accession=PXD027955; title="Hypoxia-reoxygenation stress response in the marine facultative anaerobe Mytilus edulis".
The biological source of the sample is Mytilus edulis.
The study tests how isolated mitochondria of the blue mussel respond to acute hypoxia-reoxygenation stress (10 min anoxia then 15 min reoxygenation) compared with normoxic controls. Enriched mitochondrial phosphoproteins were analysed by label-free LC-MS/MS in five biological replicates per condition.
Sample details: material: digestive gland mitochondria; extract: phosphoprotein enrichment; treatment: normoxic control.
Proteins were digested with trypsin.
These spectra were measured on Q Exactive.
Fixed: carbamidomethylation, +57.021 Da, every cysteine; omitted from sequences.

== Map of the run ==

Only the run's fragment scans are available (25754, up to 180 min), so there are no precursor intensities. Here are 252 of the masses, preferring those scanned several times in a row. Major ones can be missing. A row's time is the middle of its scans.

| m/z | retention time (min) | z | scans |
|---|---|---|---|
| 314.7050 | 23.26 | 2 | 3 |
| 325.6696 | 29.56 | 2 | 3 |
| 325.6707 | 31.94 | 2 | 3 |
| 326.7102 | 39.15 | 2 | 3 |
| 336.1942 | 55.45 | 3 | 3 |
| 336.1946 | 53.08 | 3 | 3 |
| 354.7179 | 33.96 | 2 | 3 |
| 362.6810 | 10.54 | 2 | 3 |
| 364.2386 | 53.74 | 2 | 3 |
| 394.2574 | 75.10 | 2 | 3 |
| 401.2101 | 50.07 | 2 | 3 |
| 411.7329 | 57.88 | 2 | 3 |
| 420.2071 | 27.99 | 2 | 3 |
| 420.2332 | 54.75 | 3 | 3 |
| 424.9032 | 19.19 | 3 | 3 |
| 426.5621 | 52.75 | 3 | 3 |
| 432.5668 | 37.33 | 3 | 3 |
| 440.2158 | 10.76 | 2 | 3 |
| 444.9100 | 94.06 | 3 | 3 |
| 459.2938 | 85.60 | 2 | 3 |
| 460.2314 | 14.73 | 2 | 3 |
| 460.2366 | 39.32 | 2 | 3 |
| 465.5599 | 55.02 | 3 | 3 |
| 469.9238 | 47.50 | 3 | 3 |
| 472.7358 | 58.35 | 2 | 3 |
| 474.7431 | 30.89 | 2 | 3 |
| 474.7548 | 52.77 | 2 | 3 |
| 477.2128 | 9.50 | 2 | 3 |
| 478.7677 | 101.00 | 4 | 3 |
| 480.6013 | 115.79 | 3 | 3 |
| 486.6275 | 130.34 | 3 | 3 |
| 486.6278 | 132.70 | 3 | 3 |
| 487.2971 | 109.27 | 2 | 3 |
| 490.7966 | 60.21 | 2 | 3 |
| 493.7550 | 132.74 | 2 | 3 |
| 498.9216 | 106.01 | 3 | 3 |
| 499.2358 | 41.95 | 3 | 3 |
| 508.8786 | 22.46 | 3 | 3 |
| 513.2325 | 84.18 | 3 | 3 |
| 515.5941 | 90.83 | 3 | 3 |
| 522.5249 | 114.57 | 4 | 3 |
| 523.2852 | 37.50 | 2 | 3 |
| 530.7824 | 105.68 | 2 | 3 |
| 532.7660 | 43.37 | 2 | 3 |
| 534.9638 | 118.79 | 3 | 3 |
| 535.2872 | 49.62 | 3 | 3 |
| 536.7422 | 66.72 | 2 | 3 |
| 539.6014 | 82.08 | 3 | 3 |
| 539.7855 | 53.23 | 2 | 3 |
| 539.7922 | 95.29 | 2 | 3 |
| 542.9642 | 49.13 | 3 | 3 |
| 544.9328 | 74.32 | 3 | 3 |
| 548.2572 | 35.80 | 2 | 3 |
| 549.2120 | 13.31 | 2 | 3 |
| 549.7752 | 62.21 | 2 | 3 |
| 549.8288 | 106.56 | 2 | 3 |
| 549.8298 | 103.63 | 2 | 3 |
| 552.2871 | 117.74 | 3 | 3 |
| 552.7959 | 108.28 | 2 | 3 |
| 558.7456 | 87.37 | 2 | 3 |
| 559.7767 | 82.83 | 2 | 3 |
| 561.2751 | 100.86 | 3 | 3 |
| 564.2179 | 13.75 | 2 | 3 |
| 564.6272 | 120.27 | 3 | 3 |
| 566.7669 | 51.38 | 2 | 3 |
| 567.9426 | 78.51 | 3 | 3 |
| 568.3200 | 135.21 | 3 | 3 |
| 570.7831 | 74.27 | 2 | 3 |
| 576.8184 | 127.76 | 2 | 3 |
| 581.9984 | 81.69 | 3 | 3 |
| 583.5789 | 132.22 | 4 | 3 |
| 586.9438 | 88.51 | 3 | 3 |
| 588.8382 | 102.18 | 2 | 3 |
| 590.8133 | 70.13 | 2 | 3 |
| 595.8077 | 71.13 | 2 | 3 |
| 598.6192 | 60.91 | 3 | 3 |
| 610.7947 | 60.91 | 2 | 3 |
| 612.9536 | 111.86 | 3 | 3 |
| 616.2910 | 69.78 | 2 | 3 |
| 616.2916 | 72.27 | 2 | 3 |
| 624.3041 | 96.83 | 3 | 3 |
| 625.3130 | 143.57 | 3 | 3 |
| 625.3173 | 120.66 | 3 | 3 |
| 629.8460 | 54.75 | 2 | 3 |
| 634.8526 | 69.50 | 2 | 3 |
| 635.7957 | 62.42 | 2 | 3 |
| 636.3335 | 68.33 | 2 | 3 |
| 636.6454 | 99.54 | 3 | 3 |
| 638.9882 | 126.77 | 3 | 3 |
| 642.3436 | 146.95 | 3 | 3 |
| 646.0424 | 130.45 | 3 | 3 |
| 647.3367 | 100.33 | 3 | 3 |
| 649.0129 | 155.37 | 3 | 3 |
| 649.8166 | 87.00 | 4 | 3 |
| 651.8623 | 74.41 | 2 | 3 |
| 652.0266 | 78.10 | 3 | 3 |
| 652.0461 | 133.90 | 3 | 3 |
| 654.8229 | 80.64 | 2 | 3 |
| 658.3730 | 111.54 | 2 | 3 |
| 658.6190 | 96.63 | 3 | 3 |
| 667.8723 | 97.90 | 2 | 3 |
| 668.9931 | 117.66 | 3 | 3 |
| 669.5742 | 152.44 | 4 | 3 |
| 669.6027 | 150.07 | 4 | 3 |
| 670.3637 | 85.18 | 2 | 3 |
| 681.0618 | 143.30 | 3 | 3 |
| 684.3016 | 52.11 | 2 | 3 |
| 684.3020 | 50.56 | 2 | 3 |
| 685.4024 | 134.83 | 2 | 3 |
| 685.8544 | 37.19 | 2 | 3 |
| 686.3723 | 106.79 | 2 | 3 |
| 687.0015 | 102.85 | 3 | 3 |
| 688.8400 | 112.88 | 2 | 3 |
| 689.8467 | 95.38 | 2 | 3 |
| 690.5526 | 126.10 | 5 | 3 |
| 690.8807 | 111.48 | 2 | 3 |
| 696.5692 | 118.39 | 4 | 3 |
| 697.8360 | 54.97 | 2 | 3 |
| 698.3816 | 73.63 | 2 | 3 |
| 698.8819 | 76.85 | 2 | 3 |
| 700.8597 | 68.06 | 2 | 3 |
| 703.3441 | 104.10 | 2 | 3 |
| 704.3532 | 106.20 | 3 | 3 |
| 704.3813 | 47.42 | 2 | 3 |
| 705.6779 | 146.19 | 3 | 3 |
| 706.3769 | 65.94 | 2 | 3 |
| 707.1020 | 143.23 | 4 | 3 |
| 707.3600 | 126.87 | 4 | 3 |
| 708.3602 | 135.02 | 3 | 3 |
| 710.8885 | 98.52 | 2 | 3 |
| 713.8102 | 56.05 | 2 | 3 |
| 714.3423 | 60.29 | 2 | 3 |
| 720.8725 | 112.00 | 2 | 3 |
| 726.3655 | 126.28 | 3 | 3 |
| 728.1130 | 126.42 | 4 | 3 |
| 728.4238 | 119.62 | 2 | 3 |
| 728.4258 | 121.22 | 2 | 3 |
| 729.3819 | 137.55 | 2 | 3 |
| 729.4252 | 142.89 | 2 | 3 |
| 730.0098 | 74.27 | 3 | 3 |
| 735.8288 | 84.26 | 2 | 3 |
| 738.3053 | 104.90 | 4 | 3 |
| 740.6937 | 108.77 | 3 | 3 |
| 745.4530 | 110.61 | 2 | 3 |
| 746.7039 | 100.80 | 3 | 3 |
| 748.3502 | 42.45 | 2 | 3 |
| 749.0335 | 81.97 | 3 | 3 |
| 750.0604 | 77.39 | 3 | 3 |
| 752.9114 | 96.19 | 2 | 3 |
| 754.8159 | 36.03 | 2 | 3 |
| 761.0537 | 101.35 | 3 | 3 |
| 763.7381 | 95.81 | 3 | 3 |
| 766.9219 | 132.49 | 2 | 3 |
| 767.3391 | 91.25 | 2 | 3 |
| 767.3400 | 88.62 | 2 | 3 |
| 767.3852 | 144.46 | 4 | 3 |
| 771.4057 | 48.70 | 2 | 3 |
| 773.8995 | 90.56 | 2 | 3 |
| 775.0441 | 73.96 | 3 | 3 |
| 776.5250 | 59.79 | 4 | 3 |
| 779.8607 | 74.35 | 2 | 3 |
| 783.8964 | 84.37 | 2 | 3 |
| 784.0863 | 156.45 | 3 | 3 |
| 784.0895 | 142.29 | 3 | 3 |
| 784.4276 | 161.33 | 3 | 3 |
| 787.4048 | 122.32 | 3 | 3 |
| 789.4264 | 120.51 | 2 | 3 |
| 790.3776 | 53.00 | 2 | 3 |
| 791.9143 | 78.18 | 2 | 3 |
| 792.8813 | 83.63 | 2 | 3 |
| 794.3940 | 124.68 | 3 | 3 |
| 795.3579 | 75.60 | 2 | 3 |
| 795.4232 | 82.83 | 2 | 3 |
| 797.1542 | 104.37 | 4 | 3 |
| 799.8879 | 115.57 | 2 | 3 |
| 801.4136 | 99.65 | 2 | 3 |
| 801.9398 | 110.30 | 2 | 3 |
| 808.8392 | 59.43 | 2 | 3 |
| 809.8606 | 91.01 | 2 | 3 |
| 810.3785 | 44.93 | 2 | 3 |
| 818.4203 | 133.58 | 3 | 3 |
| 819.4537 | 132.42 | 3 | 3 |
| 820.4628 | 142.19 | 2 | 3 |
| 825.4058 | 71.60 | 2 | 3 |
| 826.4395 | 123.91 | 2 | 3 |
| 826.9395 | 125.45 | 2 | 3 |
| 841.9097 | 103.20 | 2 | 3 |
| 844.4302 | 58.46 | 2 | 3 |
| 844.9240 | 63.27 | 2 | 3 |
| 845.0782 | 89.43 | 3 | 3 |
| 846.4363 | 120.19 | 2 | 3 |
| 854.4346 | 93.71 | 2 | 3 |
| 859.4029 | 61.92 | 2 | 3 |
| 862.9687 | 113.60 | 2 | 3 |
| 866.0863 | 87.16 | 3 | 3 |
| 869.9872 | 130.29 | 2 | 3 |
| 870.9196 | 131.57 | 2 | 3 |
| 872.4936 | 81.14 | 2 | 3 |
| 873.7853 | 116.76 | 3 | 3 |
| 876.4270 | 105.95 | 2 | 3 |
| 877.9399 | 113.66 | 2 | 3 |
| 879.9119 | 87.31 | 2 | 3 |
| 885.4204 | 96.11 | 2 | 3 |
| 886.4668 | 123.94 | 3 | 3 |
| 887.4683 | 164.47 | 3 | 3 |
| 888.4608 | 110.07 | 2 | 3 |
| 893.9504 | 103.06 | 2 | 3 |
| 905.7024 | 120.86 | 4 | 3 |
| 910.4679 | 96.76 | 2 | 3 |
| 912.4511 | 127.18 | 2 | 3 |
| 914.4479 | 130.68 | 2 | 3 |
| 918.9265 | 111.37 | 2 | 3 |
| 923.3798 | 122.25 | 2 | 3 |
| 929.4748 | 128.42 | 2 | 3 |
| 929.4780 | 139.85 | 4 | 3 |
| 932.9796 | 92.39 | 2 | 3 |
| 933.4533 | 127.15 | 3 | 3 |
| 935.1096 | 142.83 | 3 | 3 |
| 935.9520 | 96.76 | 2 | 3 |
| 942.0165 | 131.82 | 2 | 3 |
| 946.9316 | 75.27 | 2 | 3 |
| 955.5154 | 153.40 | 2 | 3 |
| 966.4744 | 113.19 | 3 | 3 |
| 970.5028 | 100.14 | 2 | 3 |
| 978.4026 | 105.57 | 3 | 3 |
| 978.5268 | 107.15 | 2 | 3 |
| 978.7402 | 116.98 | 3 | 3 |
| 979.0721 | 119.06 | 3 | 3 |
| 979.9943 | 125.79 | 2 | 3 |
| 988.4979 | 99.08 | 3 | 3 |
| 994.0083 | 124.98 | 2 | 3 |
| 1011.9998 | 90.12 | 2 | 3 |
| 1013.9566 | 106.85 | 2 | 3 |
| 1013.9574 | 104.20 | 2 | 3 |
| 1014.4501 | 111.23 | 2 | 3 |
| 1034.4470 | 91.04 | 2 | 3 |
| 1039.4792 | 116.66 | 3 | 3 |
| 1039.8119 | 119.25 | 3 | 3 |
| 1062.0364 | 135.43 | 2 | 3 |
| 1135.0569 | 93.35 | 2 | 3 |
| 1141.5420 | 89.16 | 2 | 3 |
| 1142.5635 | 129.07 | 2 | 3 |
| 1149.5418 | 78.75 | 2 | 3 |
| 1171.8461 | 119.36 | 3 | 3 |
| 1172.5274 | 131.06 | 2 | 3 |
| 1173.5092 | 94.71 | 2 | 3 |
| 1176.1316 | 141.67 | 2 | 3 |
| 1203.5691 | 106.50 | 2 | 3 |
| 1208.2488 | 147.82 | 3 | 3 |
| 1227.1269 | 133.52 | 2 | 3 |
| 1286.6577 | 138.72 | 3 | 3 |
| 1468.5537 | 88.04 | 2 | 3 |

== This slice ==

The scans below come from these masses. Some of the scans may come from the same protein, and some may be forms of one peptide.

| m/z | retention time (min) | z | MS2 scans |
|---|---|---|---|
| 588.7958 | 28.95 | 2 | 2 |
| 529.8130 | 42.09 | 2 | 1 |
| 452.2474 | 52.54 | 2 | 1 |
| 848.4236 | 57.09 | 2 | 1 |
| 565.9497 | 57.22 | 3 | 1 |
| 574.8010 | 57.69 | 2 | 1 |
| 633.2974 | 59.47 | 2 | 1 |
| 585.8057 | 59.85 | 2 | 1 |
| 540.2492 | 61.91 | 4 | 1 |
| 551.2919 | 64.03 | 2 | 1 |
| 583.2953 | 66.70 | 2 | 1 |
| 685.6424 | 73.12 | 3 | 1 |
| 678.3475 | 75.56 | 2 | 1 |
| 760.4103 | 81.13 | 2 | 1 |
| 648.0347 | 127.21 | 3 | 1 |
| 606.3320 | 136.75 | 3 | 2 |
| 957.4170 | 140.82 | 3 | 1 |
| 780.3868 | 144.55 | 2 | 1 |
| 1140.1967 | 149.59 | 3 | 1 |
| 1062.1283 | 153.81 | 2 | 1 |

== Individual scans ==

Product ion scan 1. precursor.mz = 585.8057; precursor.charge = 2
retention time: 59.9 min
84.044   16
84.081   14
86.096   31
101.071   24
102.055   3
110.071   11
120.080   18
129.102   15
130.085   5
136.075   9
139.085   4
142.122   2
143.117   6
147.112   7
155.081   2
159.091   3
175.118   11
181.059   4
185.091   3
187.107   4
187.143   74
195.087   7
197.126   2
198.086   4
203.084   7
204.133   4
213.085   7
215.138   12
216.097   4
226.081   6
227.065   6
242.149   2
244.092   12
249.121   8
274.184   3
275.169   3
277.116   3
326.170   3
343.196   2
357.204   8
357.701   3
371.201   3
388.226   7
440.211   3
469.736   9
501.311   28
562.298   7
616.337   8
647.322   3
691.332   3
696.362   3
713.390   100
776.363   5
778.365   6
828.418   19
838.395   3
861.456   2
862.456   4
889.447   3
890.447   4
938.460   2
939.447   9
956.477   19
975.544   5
Sequence: TLQDPDLNVR
Posterior probability: 99%
Runners-up: nothing close
Assigned peaks:
713.390	y6
187.143	a2
86.096	imm L/I
501.311	y4
101.071	imm Q
956.477	y8
828.418	y7
84.044	imm Q-NH3
244.092	int. QD
215.138	b2
175.118	y1
939.447	y8-NH3
469.736	y8-H2O^2+
616.337	y5
213.085	int. DP
388.226	y3
216.097	int. QD-CO
696.362	y6-NH3
371.201	y3-NH3
440.211	b4-H2O
185.091	int. DP-CO
274.184	y2
326.170	b3-NH3
938.460	y8-H2O
242.149	int. LQ
343.196	b3
197.126	b2-H2O

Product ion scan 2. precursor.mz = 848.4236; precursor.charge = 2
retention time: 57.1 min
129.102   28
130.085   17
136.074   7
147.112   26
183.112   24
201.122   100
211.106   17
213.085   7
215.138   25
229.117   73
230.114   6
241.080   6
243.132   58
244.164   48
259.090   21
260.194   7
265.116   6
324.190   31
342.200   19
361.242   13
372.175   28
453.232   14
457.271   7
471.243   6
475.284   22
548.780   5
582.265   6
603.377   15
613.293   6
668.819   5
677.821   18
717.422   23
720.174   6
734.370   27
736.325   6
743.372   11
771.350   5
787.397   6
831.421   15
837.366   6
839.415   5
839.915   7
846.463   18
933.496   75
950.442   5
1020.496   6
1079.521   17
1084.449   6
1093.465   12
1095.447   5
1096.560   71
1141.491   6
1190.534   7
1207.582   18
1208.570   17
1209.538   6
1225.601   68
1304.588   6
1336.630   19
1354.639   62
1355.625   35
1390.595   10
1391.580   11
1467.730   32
Sequence: EVLEEYSENKNTLK
Posterior probability: 99%
Runners-up: nothing close
Assigned peaks:
201.122	a2
933.496	y8
229.117	b2
1096.560	y9
1225.601	y10
1354.639	y11
243.132	int. LE
1467.730	y12
324.190	b3-H2O
129.102	y1-H2O
372.175	int. LEE
734.370	y12^2+
147.112	y1
215.138	int. TL
717.422	y6
475.284	y4
259.090	int. EE
342.200	b3
1336.630	y11-H2O
846.463	y7
1207.582	y10-H2O
677.821	y11^2+
1079.521	y9-NH3
130.085	y1-NH3
211.106	b2-H2O
1208.570	y10-NH3
603.377	y5
453.232	b4-H2O
361.242	y3
1093.465	b9
136.074	imm Y
260.194	y2
839.915	p-NH3^2+
457.271	y4-H2O
241.080	int. EE-H2O
471.243	b4
668.819	y11-H2O^2+
839.415	p-H2O^2+
548.780	y9^2+

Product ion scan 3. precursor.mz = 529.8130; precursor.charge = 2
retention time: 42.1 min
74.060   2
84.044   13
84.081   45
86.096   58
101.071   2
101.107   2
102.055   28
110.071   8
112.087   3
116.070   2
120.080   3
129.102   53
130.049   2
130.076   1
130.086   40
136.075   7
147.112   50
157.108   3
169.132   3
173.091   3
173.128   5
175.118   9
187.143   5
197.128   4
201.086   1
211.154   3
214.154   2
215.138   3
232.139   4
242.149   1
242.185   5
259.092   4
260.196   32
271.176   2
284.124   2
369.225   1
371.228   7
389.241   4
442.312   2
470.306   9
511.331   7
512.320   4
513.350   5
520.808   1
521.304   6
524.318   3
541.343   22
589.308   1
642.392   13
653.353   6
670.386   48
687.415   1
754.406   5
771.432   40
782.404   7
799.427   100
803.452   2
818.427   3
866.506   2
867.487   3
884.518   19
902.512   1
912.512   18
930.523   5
Sequence: RVTLAEELK
Posterior probability: 99%
Runners-up: nothing close
Assigned peaks:
799.427	b7
86.096	imm L/I
129.102	y1-H2O
147.112	y1
670.386	b6
84.081	imm K-NH3
771.432	a7
130.086	y1-NH3
260.196	y2
102.055	imm E
541.343	b5
884.518	a8
912.512	b8
84.044	imm E-H2O
642.392	a6
470.306	b4
371.228	y3-H2O
782.404	b7-NH3
653.353	b6-NH3
521.304	p-NH3^2+
187.143	int. TL-CO
242.185	y2-H2O
513.350	a5
389.241	y3
259.092	int. EE
197.128	int. TL-H2O
173.091	int. AE-CO
215.138	int. TL
524.318	b5-NH3
112.087	imm R-NH3
442.312	a4
101.107	imm K
803.452	y7
74.060	imm T
271.176	b5^2+
201.086	int. AE
520.808	p-H2O^2+
902.512	y8

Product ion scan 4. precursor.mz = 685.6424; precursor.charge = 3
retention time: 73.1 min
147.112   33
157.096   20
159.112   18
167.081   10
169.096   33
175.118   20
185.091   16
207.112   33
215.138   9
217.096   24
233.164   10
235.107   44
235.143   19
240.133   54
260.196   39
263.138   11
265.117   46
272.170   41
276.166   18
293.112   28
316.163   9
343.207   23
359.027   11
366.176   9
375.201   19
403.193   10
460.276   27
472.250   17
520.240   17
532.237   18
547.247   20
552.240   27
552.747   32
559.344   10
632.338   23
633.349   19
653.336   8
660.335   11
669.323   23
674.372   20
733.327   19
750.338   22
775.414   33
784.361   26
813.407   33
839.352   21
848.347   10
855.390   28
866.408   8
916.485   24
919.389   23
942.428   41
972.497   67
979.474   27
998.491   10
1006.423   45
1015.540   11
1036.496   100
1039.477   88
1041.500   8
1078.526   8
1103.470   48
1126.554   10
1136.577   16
Sequence: YEPAAYSGLPSADNM[Oxidation]EAPR
Posterior probability: 99%
Runners-up: nothing close
Assigned peaks:
1039.477	y10-CH4SO
240.133	int. PAA
1103.470	y10
265.117	a2
1006.423	y9
272.170	y2
942.428	y9-CH4SO
855.390	y8-CH4SO
293.112	b2
552.240	y10^2+
669.323	y6-CH4SO
919.389	y8
343.207	y3
839.352	b8
547.247	int. PAAYSG
175.118	y1
733.327	y6
532.237	b5
472.250	y4
520.240	y10-CH4SO^2+
848.347	y7
403.193	int. PAAY

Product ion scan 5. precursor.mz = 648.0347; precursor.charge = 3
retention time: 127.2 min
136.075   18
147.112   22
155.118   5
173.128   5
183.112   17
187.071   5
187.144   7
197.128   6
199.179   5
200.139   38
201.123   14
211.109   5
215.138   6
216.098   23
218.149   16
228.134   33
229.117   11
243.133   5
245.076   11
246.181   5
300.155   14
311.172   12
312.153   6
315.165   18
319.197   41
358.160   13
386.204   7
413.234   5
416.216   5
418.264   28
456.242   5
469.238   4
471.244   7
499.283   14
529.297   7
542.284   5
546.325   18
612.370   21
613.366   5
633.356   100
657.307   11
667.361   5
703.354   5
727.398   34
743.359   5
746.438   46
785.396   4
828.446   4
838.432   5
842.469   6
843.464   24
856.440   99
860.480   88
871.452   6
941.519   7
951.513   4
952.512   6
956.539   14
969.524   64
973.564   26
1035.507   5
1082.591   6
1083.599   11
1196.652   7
Sequence: AKGEILDEIINLSQVTAK
Posterior probability: 99%
Runners-up: nothing close
Assigned peaks:
633.356	y6
856.440	b8
860.480	y8
969.524	b9
746.438	y7
319.197	y3
200.139	b2
727.398	b7
228.134	int. IN
418.264	y4
973.564	y9
843.464	y15^2+
216.098	int. SQ
147.112	y1
612.370	b6
315.165	int. KGE
546.325	y5
183.112	b2-NH3
218.149	y2
201.123	y2-NH3
300.155	int. GEI
499.283	b5
956.539	y9-NH3
358.160	int. LDE
229.117	int. LD
245.076	int. DE
529.297	y5-NH3
1196.652	b11
471.244	int. EILD
386.204	b4
842.469	y8-H2O
215.138	int. EI-CO
838.432	b8-H2O
416.216	int. SQVT
187.071	int. GE
243.133	int. EI
951.513	b9-H2O
828.446	a8

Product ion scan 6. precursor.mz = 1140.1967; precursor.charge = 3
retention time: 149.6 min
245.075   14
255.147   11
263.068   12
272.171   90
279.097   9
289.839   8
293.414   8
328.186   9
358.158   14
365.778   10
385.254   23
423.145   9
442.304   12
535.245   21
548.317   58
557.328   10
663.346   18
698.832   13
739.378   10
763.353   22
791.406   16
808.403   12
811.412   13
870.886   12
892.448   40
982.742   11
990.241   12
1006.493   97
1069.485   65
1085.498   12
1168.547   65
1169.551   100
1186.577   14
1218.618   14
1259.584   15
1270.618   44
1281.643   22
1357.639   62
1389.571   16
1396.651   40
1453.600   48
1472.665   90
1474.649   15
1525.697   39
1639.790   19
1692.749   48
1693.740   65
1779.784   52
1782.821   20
Sequence: KSLIDM[Oxidation]YSDVLDELSGYDSTYNTQDYLPR selected as M+1
Posterior probability: 99%
Runners-up: nothing close
Assigned peaks:
1169.551	y9
1006.493	y8
272.171	y2
1472.665	y12
1069.485	b9
1693.740	y14 M+1
1168.547	b10
1357.639	y11
548.317	y4
1779.784	y15
1692.749	y14
1270.618	y10
892.448	y7
1396.651	b12
1525.697	b13
385.254	y3
1281.643	b11
763.353	b13^2+
535.245	b9^2+
1782.821	b16
663.346	y5
791.406	y6
245.075	int. DE
358.158	int. LDE
698.832	b12^2+
442.304	b4
263.068	int. DM[Oxidation]
255.147	y2-NH3
557.328	b5
328.186	int. DVL
279.097	int. YD

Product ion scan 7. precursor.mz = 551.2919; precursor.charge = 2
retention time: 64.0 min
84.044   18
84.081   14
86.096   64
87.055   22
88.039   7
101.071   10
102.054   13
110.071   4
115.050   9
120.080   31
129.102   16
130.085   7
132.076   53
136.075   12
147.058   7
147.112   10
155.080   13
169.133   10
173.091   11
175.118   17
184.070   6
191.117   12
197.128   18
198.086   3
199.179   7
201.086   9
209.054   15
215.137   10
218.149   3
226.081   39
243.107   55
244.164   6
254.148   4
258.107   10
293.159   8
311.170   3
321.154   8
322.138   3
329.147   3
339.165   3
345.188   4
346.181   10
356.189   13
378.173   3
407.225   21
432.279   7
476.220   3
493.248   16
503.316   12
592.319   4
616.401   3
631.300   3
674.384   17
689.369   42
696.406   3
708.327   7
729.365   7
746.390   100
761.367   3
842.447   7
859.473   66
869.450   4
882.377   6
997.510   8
Sequence: NQLGPVFGNR
Posterior probability: 99%
Runners-up: nothing close
Assigned peaks:
746.390	y7
859.473	y8
86.096	imm L/I
243.107	b2
689.369	y6
226.081	b2-NH3
120.080	imm F
87.055	a1
197.128	int. PV
84.044	imm Q-NH3
175.118	y1
493.248	y4
155.080	int. GP
356.189	b3
169.133	int. PV-CO
101.071	imm Q
346.181	y3
729.365	y7-NH3
842.447	y8-NH3
345.188	y6^2+
592.319	y5
254.148	int. GPV
476.220	y4-NH3
339.165	b3-NH3

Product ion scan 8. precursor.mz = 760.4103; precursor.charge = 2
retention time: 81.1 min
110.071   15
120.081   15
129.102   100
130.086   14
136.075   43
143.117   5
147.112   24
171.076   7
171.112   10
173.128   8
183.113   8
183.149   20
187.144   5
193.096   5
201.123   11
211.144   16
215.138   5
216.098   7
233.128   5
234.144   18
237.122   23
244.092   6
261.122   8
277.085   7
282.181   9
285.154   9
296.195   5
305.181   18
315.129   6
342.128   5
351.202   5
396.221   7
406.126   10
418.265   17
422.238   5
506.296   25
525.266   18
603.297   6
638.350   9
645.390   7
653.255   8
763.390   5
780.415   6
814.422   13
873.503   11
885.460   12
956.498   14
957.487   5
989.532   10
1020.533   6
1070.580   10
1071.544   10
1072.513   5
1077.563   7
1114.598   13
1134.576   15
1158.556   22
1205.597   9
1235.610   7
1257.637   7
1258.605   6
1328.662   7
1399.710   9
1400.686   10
Sequence: VTLSEGPYHIAGFK selected as M+1
Posterior probability: 80%
Runners-up: nothing close
Assigned peaks:
129.102	y1-H2O
136.075	imm Y
147.112	y1
110.071	imm H
120.081	imm F
130.086	y1-NH3
201.123	b2
989.532	y9
1205.597	y11
183.113	b2-H2O
173.128	a2
603.297	y11^2+
296.195	b3-H2O
351.202	y3
422.238	y4

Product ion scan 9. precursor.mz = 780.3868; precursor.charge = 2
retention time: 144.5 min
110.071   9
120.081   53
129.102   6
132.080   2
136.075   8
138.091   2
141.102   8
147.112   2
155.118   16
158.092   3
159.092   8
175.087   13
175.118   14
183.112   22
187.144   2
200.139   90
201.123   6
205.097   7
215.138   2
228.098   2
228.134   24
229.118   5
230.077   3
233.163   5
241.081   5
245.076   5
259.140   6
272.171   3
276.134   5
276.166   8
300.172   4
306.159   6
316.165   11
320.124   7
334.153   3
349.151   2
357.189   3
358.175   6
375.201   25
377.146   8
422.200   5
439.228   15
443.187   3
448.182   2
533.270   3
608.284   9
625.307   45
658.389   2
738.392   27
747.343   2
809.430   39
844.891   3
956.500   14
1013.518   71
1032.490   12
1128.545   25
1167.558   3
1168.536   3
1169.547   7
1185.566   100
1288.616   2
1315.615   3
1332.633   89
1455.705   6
Sequence: NLFGDGFAIWYTR
Posterior probability: 99%
Runners-up: nothing close
Assigned peaks:
1185.566	y10
200.139	a2
1332.633	y11
1013.518	y8
120.081	imm F
625.307	y4
809.430	y6
738.392	y5
1128.545	y9
375.201	b3
228.134	b2
439.228	y3
175.118	y1
956.500	y7
608.284	y4-NH3
159.092	imm W
276.166	y2
136.075	imm Y
377.146	int. FGDG
320.124	int. FGD
205.097	int. FG
358.175	b3-NH3
259.140	y2-NH3
276.134	int. GFA
422.200	y3-NH3
300.172	int. IW
1167.558	y10-H2O
1168.536	y10-NH3
357.189	b3-H2O
230.077	int. GDG
158.092	y1-NH3
1315.615	y11-NH3

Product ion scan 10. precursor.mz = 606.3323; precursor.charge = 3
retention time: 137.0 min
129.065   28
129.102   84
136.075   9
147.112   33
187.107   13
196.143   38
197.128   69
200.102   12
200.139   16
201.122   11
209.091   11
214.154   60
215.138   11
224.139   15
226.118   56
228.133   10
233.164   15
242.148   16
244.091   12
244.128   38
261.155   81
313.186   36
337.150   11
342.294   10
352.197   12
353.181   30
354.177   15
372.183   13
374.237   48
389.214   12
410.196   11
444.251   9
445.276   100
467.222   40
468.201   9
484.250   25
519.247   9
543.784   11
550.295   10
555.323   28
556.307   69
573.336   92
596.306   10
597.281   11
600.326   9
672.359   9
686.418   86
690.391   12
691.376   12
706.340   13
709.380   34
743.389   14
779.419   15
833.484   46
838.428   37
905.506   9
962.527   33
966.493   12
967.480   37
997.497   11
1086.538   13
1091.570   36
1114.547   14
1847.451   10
Sequence: QIQDKLEEFIQALNK
Posterior probability: 99%
Runners-up: nothing close
Assigned peaks:
445.276	y4
573.336	y5
686.418	y6
129.102	y1-H2O
261.155	y2
556.307	y5-NH3
214.154	a2
374.237	y3
833.484	y7
467.222	b4-H2O
244.128	y2-NH3
838.428	b7-NH3
967.480	b8-NH3
313.186	int. IQA
1091.570	y9
709.380	b6-NH3
147.112	y1
962.527	y8
353.181	b3-NH3
242.148	b2
200.139	int. LN-CO
224.139	b2-H2O
779.419	y13-H2O^2+
1114.547	b9-NH3
966.493	b8-H2O
352.197	b3-H2O
200.102	int. QA
244.091	int. QD
389.214	int. FIQ
228.133	int. LN
596.306	b5-NH3
468.201	b4-NH3
600.326	p-H2O^3+
519.247	int. LEEF

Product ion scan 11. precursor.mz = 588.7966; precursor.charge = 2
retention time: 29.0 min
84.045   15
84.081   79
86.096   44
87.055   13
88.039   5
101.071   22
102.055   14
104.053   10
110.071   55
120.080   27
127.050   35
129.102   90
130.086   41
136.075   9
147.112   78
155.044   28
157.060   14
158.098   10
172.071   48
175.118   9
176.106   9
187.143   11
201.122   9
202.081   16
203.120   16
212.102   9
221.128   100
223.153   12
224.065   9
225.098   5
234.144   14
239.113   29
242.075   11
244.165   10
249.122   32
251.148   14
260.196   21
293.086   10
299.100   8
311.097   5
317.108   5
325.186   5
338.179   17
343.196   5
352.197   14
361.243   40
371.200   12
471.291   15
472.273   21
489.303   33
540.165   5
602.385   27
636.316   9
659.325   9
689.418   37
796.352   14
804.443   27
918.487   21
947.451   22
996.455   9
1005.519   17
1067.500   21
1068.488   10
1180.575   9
Sequence: GNSNDSIQTIK
Posterior probability: 99%
Runners-up: nothing close
Assigned peaks:
129.102	y1-H2O
84.081	imm K-NH3
147.112	y1
172.071	b2
86.096	imm L/I
130.086	y1-NH3
361.243	y3
689.418	y6
489.303	y4
155.044	b2-NH3
804.443	y7
602.385	y5
101.071	imm Q
260.196	y2
918.487	y8
472.273	y4-NH3
1005.519	y9
471.291	y4-H2O
84.045	imm Q-NH3
87.055	imm N
242.075	b3-NH3
299.100	int. SND-H2O
88.039	imm D
343.196	int. IQT
317.108	int. SND
325.186	int. IQT-H2O

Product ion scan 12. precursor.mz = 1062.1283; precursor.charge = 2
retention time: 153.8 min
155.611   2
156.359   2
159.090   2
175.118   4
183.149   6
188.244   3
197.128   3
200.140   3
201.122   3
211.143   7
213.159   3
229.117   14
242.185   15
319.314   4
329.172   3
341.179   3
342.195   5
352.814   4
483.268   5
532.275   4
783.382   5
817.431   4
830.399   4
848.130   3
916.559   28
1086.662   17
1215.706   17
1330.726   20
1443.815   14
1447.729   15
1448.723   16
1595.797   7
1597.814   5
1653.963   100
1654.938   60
Sequence: IDLKPILDEGIPILASFLR
Posterior probability: 90%
Runners-up: nothing close
Assigned peaks:
1653.963	y15
916.559	y8
1330.726	y12
1215.706	y11
1086.662	y10
242.185	int. LK
229.117	b2
1443.815	y13
211.143	int. PI
183.149	int. PI-CO
175.118	y1
201.122	a2

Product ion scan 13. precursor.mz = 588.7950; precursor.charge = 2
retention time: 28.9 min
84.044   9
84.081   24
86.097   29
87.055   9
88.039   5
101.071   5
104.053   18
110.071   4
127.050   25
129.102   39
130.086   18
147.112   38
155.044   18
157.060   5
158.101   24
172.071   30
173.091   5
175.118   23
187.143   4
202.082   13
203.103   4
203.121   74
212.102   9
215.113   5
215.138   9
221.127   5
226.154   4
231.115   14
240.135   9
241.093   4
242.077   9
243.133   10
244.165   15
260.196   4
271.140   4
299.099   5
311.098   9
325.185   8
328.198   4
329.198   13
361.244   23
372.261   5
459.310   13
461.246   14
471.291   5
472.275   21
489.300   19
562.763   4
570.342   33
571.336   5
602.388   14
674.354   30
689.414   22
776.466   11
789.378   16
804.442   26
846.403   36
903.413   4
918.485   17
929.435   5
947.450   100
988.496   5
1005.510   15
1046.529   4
Same precursor as scan 11 and at about the same time. Recurring here: scan 11's y2, y3, y4, y5, y6, y7, y8 and y9.
Sequence: GNSNDSIQTIK
Posterior probability: 99%
Runners-up: nothing close
Assigned peaks:
129.102	y1-H2O
147.112	y1
172.071	b2
86.097	imm L/I
804.442	y7
84.081	imm K-NH3
361.244	y3
689.414	y6
472.275	y4-NH3
489.300	y4
130.086	y1-NH3
155.044	b2-NH3
918.485	y8
1005.510	y9
602.388	y5
84.044	imm Q-NH3
242.077	b3-NH3
87.055	imm N
101.071	imm Q
88.039	imm D
471.291	y4-H2O
988.496	y9-NH3
260.196	y2
241.093	b3-H2O
Likely co-fragmented peptide: MVTGDNVNTAR (2+), giving y1 175.118, b2 231.115, y4 461.246, y6 674.354, y7 789.378, y8 846.403, y9 947.450

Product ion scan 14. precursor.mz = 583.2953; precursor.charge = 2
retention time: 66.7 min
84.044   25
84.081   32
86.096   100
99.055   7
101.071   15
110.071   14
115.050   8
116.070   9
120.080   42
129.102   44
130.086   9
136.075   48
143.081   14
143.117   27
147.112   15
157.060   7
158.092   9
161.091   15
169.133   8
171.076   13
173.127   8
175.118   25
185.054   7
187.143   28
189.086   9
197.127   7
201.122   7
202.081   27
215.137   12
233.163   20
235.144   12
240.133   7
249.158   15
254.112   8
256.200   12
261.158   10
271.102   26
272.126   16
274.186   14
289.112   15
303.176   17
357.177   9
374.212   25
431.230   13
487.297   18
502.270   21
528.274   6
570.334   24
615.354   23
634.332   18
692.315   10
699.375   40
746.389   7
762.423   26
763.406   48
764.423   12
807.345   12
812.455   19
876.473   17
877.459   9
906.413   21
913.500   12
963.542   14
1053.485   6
Sequence: TSTLEM[Oxidation]IAGAR
Posterior probability: 99%
Runners-up: nothing close
Assigned peaks:
86.096	imm L/I
699.375	y7-CH4SO
374.212	y4
84.044	imm E-H2O
175.118	y1
570.334	y6-CH4SO
812.455	y8-CH4SO
634.332	y6
487.297	y5
303.176	y3
272.126	b3-H2O
161.091	a2
171.076	b2-H2O
913.500	y9-CH4SO
158.092	y1-NH3
189.086	b2

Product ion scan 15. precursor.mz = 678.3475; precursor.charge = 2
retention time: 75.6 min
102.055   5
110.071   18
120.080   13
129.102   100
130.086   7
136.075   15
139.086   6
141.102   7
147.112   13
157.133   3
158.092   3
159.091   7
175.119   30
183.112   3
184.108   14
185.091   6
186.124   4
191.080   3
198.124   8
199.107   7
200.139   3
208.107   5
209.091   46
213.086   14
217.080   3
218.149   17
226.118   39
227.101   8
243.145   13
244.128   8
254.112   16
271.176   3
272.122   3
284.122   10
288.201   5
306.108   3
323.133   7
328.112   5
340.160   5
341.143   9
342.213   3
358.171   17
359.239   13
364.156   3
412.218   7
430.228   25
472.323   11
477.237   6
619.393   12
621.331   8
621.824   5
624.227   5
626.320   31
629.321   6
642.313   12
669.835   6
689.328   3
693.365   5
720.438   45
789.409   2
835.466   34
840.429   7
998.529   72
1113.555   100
Sequence: NKDYDTFIAIR
Posterior probability: 99%
Runners-up: nothing close
Assigned peaks:
1113.555	y9
998.529	y8
720.438	y6
226.118	b2-NH3
835.466	y7
175.119	y1
358.171	b3
136.075	imm Y
359.239	y3
243.145	b2
120.080	imm F
619.393	y5
472.323	y4
341.143	b3-NH3
621.331	y10^2+
244.128	int. KD
669.835	p-NH3^2+
477.237	int. DTFI
288.201	y2
340.160	b3-H2O
342.213	y3-NH3
271.176	y2-NH3
158.092	y1-NH3
217.080	int. DT

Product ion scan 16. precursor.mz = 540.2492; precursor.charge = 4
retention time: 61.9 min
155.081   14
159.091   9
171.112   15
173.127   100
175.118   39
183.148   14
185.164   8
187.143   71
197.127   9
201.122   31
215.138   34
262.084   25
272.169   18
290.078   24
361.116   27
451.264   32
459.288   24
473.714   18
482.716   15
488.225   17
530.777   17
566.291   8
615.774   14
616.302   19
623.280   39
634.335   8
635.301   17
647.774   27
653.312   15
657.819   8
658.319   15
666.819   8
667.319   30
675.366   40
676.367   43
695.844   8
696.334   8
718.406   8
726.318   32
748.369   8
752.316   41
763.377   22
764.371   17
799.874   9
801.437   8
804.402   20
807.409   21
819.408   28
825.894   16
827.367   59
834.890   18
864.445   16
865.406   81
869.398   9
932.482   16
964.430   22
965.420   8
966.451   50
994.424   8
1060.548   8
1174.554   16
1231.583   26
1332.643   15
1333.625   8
Sequence: SLCEAAGHTGPLHTCDIYR
Posterior probability: 99%
Runners-up: nothing close
Assigned peaks:
173.127	a2
827.367	y6
175.118	y1
451.264	y3
726.318	y5
201.122	b2
361.116	int. CEA
1231.583	y10
964.430	y7
616.302	y10^2+
834.890	y15^2+
473.714	y7-H2O^2+
825.894	y15-H2O^2+
1174.554	y9
1332.643	y11
482.716	y7^2+
566.291	y4
666.819	y11^2+
657.819	y11-H2O^2+

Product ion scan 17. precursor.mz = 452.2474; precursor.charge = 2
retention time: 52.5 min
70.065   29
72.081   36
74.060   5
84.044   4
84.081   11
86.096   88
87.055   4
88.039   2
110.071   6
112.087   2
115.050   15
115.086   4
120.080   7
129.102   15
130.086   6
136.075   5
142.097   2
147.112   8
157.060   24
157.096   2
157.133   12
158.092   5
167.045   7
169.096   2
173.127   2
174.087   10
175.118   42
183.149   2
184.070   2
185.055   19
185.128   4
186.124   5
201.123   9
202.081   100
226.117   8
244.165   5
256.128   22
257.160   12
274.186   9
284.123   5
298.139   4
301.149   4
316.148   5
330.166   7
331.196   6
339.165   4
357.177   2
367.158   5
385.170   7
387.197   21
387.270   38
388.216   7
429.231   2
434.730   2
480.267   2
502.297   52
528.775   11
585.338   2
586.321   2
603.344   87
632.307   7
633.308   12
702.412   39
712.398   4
Sequence: SNVTDIVR
Posterior probability: 99%
Runners-up: nothing close
Assigned peaks:
202.081	b2
86.096	imm L/I
603.344	y5
502.297	y4
175.118	y1
702.412	y6
387.270	y3
72.081	imm V
185.055	b2-NH3
257.160	y2-NH3
174.087	a2
274.186	y2
201.123	int. VT
385.170	b4-NH3
330.166	int. TDI
284.123	b3-NH3
74.060	imm T
316.148	int. VTD
158.092	y1-NH3
301.149	b3
298.139	int. VTD-H2O
87.055	imm N
173.127	int. VT-CO
88.039	imm D
585.338	y5-H2O
429.231	int. VTDI
184.070	b2-H2O
112.087	imm R-NH3
586.321	y5-NH3

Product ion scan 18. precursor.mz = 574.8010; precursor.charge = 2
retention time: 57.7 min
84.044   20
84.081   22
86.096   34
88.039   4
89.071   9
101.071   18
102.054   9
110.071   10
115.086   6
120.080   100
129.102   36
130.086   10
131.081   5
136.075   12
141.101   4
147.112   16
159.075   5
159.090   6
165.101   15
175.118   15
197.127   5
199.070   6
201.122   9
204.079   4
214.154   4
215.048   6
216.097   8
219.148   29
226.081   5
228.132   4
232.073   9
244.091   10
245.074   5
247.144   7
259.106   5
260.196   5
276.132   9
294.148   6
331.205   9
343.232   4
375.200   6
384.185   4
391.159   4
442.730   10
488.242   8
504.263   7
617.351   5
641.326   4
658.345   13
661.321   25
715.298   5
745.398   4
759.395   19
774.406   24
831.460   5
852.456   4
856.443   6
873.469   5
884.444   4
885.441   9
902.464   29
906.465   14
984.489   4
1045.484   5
Sequence: FVQLSNEGVR
Posterior probability: 90%
Runners-up: nothing close
Assigned peaks:
120.080	imm F
86.096	imm L/I
219.148	a2
902.464	y8
661.321	y6
774.406	y7
84.044	imm E-H2O
101.071	imm Q
175.118	y1
442.730	y8-H2O^2+
244.091	int. NE
331.205	y3
885.441	y8-NH3
102.054	imm E
201.122	int. LS
216.097	int. NE-CO
247.144	b2
375.200	b3
226.081	int. NE-H2O
884.444	y8-H2O
228.132	int. VQ

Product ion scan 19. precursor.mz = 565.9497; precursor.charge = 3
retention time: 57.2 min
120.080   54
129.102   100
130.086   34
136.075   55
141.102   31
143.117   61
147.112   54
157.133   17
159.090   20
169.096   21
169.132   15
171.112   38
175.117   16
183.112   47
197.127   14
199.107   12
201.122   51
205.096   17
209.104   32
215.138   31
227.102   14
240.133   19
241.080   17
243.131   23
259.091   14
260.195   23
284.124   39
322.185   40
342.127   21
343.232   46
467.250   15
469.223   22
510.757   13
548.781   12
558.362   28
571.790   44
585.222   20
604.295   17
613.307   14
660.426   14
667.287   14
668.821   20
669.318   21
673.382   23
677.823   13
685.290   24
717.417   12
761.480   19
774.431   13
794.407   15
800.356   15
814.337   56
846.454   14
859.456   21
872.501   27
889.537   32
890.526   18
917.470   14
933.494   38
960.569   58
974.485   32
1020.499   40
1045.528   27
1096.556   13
The same neutral mass as scan 2, in a different charge state and at about the same time. Recurring here: scan 2's y1, y2, y6, y8, y9, y9^2+ and y11^2+.
Sequence: EVLEEYSENKNTLK
Posterior probability: 99%
Runners-up: nothing close
Assigned peaks:
129.102	y1-H2O
136.075	imm Y
147.112	y1
201.122	a2
343.232	y3-H2O
933.494	y8
130.086	y1-NH3
260.195	y2
669.318	y11-H2O^2+ M+1
668.821	y11-H2O^2+
604.295	y10-H2O^2+
467.250	y8^2+
613.307	y10^2+
1096.556	y9
677.823	y11^2+
717.417	y6
548.781	y9^2+

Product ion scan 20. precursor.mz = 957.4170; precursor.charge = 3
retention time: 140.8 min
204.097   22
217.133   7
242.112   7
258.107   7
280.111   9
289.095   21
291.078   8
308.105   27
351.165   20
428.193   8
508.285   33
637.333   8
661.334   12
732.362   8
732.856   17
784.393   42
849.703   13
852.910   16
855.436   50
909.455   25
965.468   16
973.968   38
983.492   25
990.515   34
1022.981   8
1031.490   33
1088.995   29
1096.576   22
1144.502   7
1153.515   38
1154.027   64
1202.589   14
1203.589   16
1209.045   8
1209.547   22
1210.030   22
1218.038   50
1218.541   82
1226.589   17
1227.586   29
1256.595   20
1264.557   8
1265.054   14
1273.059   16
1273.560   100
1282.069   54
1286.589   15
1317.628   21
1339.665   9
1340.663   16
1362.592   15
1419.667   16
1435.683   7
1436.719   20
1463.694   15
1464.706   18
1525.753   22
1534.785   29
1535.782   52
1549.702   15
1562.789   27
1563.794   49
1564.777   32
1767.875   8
Sequence: FCQEEDDELREYCLQAFESFVR
Posterior probability: 99%
Runners-up: nothing close
Assigned peaks:
1273.560	y20-NH3^2+
1218.541	y19^2+ M+1
1282.069	y20^2+
855.436	y7
1218.038	y19^2+
784.393	y6
973.968	y15^2+
1153.515	y18^2+
508.285	y4
1031.490	y16^2+
1088.995	y17^2+
308.105	b2
909.455	y14^2+
983.492	y8
1209.547	y19-H2O^2+ M+1
1096.576	y9
289.095	int. CQ
1256.595	y10
1419.667	y11
1273.059	y20-H2O^2+
965.468	y8-H2O
852.910	y13^2+
280.111	a2
637.333	y5
1209.045	y19-H2O^2+
1022.981	y16-NH3^2+
258.107	int. QE
1144.502	y18-H2O^2+

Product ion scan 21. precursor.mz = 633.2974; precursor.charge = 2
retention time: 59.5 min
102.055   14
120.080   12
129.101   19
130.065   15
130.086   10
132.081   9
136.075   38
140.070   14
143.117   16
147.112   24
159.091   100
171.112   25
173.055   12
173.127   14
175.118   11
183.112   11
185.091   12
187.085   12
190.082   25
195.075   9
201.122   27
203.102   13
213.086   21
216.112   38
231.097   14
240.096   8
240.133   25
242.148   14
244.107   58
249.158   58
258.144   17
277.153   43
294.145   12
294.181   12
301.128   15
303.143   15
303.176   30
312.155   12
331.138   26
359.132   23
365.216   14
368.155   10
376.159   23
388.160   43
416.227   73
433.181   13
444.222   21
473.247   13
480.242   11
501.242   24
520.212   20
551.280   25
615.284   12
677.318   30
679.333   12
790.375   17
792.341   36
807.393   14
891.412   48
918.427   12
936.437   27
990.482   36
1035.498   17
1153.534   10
Sequence: ETVEQQADAFK
Posterior probability: 90%
Runners-up: nothing close
Assigned peaks:
277.153	y2-NH3
936.437	y8
551.280	y5
147.112	y1
213.086	b2-H2O
129.101	y1-H2O
790.375	y7-NH3
1035.498	y9
807.393	y7
102.055	a1
365.216	y3
231.097	b2
203.102	a2
679.333	y6
120.080	imm F
294.181	y2
918.427	y8-H2O
312.155	b3-H2O
480.242	y4
130.086	y1-NH3

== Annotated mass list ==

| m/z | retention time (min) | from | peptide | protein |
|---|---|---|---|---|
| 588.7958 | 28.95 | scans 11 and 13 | GNSNDSIQTIK | Dynamin-like GTPase OPA1, mitochondrial (A0A8S3TBF0) |
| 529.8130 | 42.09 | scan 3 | RVTLAEELK | Dynamin-like GTPase OPA1, mitochondrial (A0A8S3TBF0) |
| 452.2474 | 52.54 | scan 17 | SNVTDIVR | Dynamin-like GTPase OPA1, mitochondrial (A0A8S3TBF0) |
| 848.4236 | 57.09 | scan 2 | EVLEEYSENKNTLK | Dynamin-like GTPase OPA1, mitochondrial (A0A8S3TBF0) |
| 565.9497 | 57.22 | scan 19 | EVLEEYSENKNTLK | Dynamin-like GTPase OPA1, mitochondrial (A0A8S3TBF0) |
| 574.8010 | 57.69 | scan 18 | FVQLSNEGVR | a variant or close relative of Angiotensin-converting enzyme (A0A8S3TLU2) |
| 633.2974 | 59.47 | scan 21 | ETVEQQADAFK | Dynamin-like GTPase OPA1, mitochondrial (A0A8S3TBF0) |
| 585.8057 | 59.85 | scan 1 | TLQDPDLNVR | CAND1 (A0A8S3TDR3) |
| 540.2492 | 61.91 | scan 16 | SLCEAAGHTGPLHTCDIYR | Angiotensin-converting enzyme (A0A8S3TLU2) |
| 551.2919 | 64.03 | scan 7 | NQLGPVFGNR | LMAN2 (A0A8S3SWR3) |
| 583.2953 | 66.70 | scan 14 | TSTLEM[Oxidation]IAGAR | Dynamin-like GTPase OPA1, mitochondrial (A0A8S3TBF0) |
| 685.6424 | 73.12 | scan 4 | YEPAAYSGLPSADNM[Oxidation]EAPR | LMAN2 (A0A8S3SWR3) |
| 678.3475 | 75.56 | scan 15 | NKDYDTFIAIR | LMAN2 (A0A8S3SWR3) |
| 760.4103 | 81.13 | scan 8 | VTLSEGPYHIAGFK selected as M+1 (uncertain) | Dynamin-like GTPase OPA1, mitochondrial (A0A8S3TBF0), if the peptide is right |
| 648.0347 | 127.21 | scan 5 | AKGEILDEIINLSQVTAK | Dynamin-like GTPase OPA1, mitochondrial (A0A8S3TBF0) |
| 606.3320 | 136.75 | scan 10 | QIQDKLEEFIQALNK | Dynamin-like GTPase OPA1, mitochondrial (A0A8S3TBF0) |
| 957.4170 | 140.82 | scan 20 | FCQEEDDELREYCLQAFESFVR | CAND1 (A0A8S3TDR3) |
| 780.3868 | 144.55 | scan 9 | NLFGDGFAIWYTR | LMAN2 (A0A8S3SWR3) |
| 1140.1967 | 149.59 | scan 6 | KSLIDM[Oxidation]YSDVLDELSGYDSTYNTQDYLPR selected as M+1 | Dynamin-like GTPase OPA1, mitochondrial (A0A8S3TBF0) |
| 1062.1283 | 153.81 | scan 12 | IDLKPILDEGIPILASFLR | CAND1 (A0A8S3TDR3) |

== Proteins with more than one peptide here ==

- Scans 1, 12 and 20: 3 peptides of CAND1 (MEDL_44298, A0A8S3TDR3). These scans cover residues 261-282, 639-657 and 1022-1031 of its 1240 residues.
- Scans 2, 3, 5, 6, 10, 11, 13, 14, 17, 19 and 21: 9 peptides of Dynamin-like GTPase OPA1, mitochondrial (MEDL_40727, A0A8S3TBF0). These scans cover residues 14-42, 54-64, 198-205, 258-268, 310-320, 349-366, 665-678, 685-693 and 697-711 of its 713 residues. Scan 8 may belong here too.
- Scans 4, 7, 9 and 15: 4 peptides of LMAN2 (MEDL_34638, A0A8S3SWR3). These scans cover residues 106-118, 121-130, 188-198 and 264-282 of its 333 residues.
- Scans 16 and 18: 2 peptides of Angiotensin-converting enzyme (MEDL_47279, A0A8S3TLU2) or of its close relatives.